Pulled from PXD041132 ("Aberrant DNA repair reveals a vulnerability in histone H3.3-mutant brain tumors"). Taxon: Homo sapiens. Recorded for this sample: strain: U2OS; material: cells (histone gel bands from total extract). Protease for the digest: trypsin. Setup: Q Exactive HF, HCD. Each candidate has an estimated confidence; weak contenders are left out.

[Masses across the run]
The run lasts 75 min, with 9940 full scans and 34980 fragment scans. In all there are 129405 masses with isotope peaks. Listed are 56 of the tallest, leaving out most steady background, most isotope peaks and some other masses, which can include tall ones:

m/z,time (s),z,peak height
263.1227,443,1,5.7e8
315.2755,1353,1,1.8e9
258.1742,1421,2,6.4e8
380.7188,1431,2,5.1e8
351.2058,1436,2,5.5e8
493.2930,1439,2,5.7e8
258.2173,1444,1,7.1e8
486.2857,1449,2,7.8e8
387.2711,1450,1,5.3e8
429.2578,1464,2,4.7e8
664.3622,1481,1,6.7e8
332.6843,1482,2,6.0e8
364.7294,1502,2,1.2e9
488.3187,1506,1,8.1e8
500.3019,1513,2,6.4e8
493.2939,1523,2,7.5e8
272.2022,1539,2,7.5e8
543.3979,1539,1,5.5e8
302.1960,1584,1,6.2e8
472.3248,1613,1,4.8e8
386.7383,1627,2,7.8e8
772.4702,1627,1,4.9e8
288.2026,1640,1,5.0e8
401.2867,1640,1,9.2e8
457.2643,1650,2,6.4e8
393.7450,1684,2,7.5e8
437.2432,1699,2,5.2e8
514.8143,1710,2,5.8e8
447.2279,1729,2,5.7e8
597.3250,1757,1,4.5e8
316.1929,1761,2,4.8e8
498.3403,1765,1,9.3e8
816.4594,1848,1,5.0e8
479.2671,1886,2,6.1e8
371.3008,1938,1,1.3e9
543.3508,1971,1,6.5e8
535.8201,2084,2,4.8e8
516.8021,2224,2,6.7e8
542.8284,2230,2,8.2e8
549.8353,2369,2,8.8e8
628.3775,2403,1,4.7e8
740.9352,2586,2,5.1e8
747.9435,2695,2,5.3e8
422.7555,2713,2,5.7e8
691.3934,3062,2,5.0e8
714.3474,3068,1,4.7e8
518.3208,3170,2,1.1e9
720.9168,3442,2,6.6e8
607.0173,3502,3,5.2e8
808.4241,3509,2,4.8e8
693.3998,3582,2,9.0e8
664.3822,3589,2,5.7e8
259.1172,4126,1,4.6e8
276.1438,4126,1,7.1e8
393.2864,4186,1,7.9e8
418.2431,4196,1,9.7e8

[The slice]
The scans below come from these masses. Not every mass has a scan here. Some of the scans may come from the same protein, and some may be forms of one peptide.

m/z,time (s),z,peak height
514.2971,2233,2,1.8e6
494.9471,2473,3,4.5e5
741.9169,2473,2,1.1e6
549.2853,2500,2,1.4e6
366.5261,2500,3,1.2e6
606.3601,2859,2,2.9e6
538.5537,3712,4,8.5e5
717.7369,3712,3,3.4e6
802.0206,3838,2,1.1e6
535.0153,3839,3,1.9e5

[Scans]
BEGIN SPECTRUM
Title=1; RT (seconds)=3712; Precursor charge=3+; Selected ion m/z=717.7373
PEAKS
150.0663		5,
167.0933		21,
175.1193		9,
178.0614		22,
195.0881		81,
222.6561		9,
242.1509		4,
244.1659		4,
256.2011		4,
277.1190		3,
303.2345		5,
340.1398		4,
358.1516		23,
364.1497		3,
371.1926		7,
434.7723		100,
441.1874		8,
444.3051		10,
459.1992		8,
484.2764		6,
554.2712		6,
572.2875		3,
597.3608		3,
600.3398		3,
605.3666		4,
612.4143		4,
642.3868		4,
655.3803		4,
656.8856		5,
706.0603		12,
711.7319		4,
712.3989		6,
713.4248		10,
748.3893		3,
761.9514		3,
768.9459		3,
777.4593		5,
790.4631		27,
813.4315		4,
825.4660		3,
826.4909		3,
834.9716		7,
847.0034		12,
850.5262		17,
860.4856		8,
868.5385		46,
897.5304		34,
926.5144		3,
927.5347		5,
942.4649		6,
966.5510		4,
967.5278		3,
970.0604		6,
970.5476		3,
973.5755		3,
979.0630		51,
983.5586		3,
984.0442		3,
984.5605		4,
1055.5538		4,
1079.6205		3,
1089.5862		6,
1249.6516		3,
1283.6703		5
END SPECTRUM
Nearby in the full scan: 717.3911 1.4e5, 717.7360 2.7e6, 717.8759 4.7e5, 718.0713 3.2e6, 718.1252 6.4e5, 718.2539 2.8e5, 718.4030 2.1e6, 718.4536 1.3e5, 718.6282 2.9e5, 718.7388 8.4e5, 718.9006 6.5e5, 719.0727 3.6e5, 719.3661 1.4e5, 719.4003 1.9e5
Peak assignments: 175.1193 [y1 +R] | 444.3051 [y3 +RI] | 222.6561 [y3++] | 868.5385 [y7] | 434.7723 [y7++] | 983.5586 [y8 +D] | 605.3666 [y10++ +II] | 761.9514 [y12++ +K[Propionyl]E] | 790.4631 [y13++ +G] | 847.0034 [y14++ +I] | 897.5304 [y15++ +T] | 979.0630 [y16++ +Y] | 195.0881 [b2 +GH] | 358.1516 [b3 +Y] | 459.1992 [b4 +T] | 572.2875 [b5 +I] | 813.4315 [b7 +GK[Propionyl]] | 942.4649 [b8 +E] | 1055.5538 [b9 +I] | 1283.6703 [b11 +ID] | 850.5262 [y7-H2O] | 1079.6205 [y9-NH3] | 970.0604 [y16-H2O++] | 970.5476 [y16-NH3++] | 340.1398 [b3-H2O] | 441.1874 [b4-H2O] | 554.2712 [b5-H2O] | 167.0933 [a2] | 711.7319 [parent-H2O+++] | 242.1509 [internal GK[Propionyl]] | 371.1926 [internal GK[Propionyl]E] | 484.2764 [internal IGK[Propionyl]E]
Match: GHYTIGK[Propionyl]EIIDPVLDRIR
Estimated confidence: very likely, 90%

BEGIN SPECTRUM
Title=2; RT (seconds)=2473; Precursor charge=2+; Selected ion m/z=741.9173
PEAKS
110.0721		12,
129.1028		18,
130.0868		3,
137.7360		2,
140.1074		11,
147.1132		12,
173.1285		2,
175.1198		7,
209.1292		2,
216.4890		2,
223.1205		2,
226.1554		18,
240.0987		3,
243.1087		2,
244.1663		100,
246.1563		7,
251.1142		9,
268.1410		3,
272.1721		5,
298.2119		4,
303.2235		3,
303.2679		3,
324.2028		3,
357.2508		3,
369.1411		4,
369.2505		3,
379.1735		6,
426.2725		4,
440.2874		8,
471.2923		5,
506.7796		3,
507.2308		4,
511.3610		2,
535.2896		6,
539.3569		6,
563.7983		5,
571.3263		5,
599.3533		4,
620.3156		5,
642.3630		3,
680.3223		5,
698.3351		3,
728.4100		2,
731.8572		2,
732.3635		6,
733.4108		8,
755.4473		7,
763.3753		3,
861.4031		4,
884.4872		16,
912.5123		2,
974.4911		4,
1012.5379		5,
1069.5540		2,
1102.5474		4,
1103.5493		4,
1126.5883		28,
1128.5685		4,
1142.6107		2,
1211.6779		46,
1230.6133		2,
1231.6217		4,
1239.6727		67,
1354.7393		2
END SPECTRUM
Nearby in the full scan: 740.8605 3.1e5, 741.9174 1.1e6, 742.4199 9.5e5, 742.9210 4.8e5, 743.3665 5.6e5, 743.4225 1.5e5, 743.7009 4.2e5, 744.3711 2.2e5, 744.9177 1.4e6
Peak assignments: 147.1132 [y1 +K] | 244.1663 [y2 +P] | 357.2508 [y3 +L] | 471.2923 [y5 +GG] | 599.3533 [y6 +Q] | 912.5123 [y9 +ALE] | 1142.6107 [y11 +TE] | 571.3263 [b4] | 642.3630 [b5 +A] | 755.4473 [b6 +L] | 884.4872 [b7 +E] | 1012.5379 [b8 +Q] | 506.7796 [b8++] | 1069.5540 [b9 +G] | 535.2896 [b9++] | 1126.5883 [b10 +G] | 563.7983 [b10++] | 1239.6727 [b11 +L] | 129.1028 [y1-H2O] | 130.0868 [y1-NH3] | 226.1554 [y2-H2O] | 324.2028 [b2-NH3] | 1211.6779 [a11] | 733.4108 [parent-NH3++] | 243.1087 [internal QGG]
Match: K[Propionyl]RTEALEQGGLPK
Estimated confidence: very likely, 85%

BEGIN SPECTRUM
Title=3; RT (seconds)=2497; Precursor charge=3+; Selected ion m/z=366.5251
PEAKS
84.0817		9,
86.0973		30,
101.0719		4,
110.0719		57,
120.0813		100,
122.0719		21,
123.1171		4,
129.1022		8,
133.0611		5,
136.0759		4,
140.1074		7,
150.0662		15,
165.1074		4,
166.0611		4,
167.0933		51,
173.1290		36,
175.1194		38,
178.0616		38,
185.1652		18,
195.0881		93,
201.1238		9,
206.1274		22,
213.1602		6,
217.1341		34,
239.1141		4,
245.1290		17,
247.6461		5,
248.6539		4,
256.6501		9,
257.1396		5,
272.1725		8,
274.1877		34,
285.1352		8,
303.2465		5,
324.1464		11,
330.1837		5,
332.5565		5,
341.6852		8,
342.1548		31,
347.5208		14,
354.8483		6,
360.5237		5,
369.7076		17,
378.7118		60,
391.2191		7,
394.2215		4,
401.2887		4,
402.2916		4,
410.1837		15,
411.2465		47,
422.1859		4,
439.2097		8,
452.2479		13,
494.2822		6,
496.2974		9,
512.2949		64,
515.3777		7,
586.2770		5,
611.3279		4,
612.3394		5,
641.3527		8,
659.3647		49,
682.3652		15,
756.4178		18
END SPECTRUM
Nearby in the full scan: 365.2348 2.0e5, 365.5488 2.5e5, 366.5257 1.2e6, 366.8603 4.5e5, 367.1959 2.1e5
Peak assignments: 175.1194 [y1 +R] | 274.1877 [y2 +V] | 411.2465 [y3 +H] | 206.1274 [y3++] | 512.2949 [y4 +T] | 256.6501 [y4++] | 659.3647 [y5 +F] | 330.1837 [y5++] | 756.4178 [y6 +P] | 378.7118 [y6++] | 452.2479 [y7++ +F] | 347.5208 [y8+++ +H] | 195.0881 [b2 +GH] | 342.1548 [b3 +F] | 439.2097 [b4 +P] | 586.2770 [b5 +F] | 394.2215 [y3-NH3] | 494.2822 [y4-H2O] | 247.6461 [y4-H2O++] | 641.3527 [y5-H2O] | 369.7076 [y6-H2O++] | 324.1464 [b3-H2O] | 167.0933 [a2] | 360.5237 [parent-H2O+++] | 217.1341 [internal FP-CO] | 239.1141 [internal TH] | 245.1290 [internal FP] | 257.1396 [internal HF-CO] | 285.1352 [internal HF] | 110.0719 [H immonium] | 120.0813 [F immonium]
Match: GHFPFTHVR
Estimated confidence: near certain, 99%

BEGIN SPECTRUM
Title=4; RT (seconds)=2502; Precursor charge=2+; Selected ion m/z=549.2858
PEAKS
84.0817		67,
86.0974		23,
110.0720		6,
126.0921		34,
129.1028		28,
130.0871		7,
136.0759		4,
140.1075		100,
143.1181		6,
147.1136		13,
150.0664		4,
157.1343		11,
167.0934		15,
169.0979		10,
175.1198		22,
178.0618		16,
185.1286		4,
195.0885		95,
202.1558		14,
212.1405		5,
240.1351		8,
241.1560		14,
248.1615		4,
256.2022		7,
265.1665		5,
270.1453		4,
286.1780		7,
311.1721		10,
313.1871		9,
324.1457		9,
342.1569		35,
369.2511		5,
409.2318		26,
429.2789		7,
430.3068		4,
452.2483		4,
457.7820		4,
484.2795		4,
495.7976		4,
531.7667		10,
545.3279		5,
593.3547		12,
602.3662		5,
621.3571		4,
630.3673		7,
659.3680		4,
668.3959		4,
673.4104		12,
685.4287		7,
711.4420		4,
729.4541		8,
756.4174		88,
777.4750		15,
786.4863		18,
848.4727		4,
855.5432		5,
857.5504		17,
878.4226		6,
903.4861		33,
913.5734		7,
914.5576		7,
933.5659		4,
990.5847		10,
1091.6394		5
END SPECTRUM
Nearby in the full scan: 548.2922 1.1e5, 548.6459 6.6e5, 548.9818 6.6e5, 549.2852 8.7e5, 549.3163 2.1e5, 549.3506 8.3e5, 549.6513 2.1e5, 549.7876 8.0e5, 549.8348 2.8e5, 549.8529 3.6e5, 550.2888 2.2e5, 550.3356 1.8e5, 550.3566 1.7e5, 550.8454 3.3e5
The same neutral mass as scan 3, in a different charge state and at about the same time. The peaks in common include that scan's b2, b3, y1, y5, y6 and y7++.
Peak assignments: 175.1198 [y1 +R] | 659.3680 [y5] | 756.4174 [y6 +P] | 903.4861 [y7 +F] | 452.2483 [y7++] | 195.0885 [b2 +GH] | 342.1569 [b3 +F] | 324.1457 [b3-H2O] | 167.0934 [a2] | 110.0720 [H immonium]
Match: GHFPFTHVR
Estimated confidence: very likely, 95%

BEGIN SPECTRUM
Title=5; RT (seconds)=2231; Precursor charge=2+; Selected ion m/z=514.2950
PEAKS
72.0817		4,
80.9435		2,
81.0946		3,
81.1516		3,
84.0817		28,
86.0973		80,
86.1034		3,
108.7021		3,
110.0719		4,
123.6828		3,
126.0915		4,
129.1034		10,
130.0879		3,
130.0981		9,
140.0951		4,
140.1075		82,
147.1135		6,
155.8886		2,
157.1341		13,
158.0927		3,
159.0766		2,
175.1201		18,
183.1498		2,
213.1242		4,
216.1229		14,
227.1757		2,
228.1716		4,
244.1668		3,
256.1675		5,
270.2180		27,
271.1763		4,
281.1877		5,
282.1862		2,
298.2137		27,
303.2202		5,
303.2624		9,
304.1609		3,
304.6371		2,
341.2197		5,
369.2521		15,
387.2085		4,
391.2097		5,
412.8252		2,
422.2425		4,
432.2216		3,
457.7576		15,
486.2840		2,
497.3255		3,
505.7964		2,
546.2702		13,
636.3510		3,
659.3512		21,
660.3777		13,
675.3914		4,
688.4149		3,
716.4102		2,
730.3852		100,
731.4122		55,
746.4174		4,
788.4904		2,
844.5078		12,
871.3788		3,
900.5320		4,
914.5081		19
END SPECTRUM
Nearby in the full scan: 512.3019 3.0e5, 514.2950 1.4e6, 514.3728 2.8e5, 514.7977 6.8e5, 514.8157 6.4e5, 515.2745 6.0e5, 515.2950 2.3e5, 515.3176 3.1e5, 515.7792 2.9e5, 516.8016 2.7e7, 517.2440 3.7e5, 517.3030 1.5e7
Peak assignments: 175.1201 [y1 +R] | 304.1609 [y2 +E] | 432.2216 [y3 +Q] | 546.2702 [y4 +N] | 659.3512 [y5 +L] | 730.3852 [y6 +A] | 914.5081 [y7 +K[Propionyl]] | 457.7576 [y7++] | 298.2137 [b2 +IK[Propionyl]] | 369.2521 [b3 +A] | 158.0927 [y1-NH3] | 281.1877 [b2-NH3] | 270.2180 [a2] | 228.1716 [internal K[Propionyl]A-CO] | 256.1675 [internal K[Propionyl]A] | 86.0973 [L/I immonium]
Match: IK[Propionyl]ALNQER
Estimated confidence: very likely, 90%

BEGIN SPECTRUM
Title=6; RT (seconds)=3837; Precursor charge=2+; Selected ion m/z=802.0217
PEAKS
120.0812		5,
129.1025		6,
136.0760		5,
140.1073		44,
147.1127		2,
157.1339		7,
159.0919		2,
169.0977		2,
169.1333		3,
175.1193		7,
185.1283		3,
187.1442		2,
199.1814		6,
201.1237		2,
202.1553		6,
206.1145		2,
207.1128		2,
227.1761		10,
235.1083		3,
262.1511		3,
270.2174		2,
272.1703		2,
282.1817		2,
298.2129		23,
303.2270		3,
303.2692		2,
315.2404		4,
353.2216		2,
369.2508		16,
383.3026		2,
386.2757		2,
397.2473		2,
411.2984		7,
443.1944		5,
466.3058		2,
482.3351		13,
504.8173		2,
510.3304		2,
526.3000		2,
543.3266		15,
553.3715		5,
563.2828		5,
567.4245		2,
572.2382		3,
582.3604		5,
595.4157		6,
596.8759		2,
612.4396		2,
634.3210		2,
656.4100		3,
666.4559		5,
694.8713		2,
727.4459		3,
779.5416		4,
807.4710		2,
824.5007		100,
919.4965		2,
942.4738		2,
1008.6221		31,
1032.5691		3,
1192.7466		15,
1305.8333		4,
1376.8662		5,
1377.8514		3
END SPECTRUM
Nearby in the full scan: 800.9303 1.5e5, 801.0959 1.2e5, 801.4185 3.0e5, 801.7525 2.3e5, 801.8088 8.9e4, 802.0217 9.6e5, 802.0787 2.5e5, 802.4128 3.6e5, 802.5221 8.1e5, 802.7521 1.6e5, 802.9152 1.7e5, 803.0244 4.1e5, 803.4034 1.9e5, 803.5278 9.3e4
Peak assignments: 175.1193 [y1 +R] | 262.1511 [y2 +S] | 543.3266 [y5 +PAL] | 656.4100 [y6 +L] | 727.4459 [y7 +A] | 824.5007 [y8 +P] | 1008.6221 [y9 +K[Propionyl]] | 504.8173 [y9++] | 1192.7466 [y10 +K[Propionyl]] | 596.8759 [y10++] | 1305.8333 [y11 +L] | 1376.8662 [y12 +A] | 227.1761 [b2 +LL] | 298.2129 [b3 +A] | 411.2984 [b4 +L] | 595.4157 [b5 +K[Propionyl]] | 779.5416 [b6 +K[Propionyl]] | 526.3000 [y5-NH3] | 807.4710 [y8-NH3] | 199.1814 [a2] | 270.2174 [a3] | 383.3026 [a4] | 567.4245 [a5] | 157.1339 [internal LA-CO] | 169.0977 [internal PA] | 185.1283 [internal LA] | 201.1237 [internal LS] | 282.1817 [internal K[Propionyl]P] | 353.2216 [internal K[Propionyl]PA] | 369.2508 [internal K[Propionyl]K[Propionyl]] | 466.3058 [internal K[Propionyl]K[Propionyl]P] | 482.3351 [internal LK[Propionyl]K[Propionyl]] | 553.3715 [internal ALK[Propionyl]K[Propionyl]]
Match: LLALK[Propionyl]K[Propionyl]PALPALSR
Estimated confidence: very likely, 90%

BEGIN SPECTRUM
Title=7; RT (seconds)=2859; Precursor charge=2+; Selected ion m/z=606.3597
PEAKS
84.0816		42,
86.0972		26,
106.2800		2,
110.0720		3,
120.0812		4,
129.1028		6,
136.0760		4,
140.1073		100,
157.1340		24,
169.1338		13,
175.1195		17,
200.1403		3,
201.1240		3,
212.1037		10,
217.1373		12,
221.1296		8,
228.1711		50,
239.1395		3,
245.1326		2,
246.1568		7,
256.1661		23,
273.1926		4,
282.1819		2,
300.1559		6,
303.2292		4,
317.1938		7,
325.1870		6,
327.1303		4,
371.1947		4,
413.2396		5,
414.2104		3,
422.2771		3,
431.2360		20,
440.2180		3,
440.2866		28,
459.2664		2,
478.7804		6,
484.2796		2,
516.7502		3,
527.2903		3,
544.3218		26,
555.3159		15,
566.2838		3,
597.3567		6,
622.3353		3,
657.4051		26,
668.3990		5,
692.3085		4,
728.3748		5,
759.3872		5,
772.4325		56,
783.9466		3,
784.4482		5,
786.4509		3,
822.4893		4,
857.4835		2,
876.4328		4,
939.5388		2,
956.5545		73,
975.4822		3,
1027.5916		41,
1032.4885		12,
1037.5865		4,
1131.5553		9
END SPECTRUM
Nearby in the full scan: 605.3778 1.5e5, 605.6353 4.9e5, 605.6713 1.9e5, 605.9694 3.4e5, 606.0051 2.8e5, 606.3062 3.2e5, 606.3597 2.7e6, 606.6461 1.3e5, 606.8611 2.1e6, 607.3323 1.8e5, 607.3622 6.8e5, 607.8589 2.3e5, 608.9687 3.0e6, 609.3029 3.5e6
Peak assignments: 175.1195 [y1 +R] | 246.1568 [y2 +A] | 317.1938 [y3 +A] | 431.2360 [y4 +N] | 544.3218 [y5 +I] | 657.4051 [y6 +I] | 772.4325 [y7 +D] | 956.5545 [y8 +K[Propionyl]] | 478.7804 [y8++] | 1027.5916 [y9 +A] | 256.1661 [b2 +K[Propionyl]A] | 440.2866 [b3 +K[Propionyl]] | 555.3159 [b4 +D] | 668.3990 [b5 +I] | 414.2104 [y4-NH3] | 527.2903 [y5-NH3] | 239.1395 [b2-NH3] | 422.2771 [b3-H2O] | 157.1340 [a1] | 228.1711 [a2] | 597.3567 [parent-H2O++] | 300.1559 [internal K[Propionyl]D] | 371.1947 [internal AK[Propionyl]D] | 413.2396 [internal K[Propionyl]DI] | 484.2796 [internal AK[Propionyl]DI] | 86.0972 [L/I immonium]
Match: K[Propionyl]AK[Propionyl]DIINAAR
Estimated confidence: very likely, 85%
Not ruled out: [Propionyl]-KAK[Propionyl]DIINAAR (long shot, 5%)

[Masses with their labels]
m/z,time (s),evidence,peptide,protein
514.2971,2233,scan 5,IK[Propionyl]ALNQER,SCLY
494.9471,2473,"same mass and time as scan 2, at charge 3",K[Propionyl]RTEALEQGGLPK,CDK7
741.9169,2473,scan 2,K[Propionyl]RTEALEQGGLPK,CDK7
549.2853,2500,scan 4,GHFPFTHVR,CRK
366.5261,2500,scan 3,GHFPFTHVR,CRK
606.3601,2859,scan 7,K[Propionyl]AK[Propionyl]DIINAAR (site uncertain),SCLY
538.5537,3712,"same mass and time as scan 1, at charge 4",GHYTIGK[Propionyl]EIIDPVLDRIR,TUBA4A
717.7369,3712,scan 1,GHYTIGK[Propionyl]EIIDPVLDRIR,TUBA4A
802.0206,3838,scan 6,LLALK[Propionyl]K[Propionyl]PALPALSR,MTFR1L
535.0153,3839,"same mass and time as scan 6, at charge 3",LLALK[Propionyl]K[Propionyl]PALPALSR,MTFR1L

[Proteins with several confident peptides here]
- Scans 5 and 7: 2 peptides of Selenocysteine lyase (SCLY, Q96I15). These scans cover residues 70-79 and 213-220 of its 445 residues.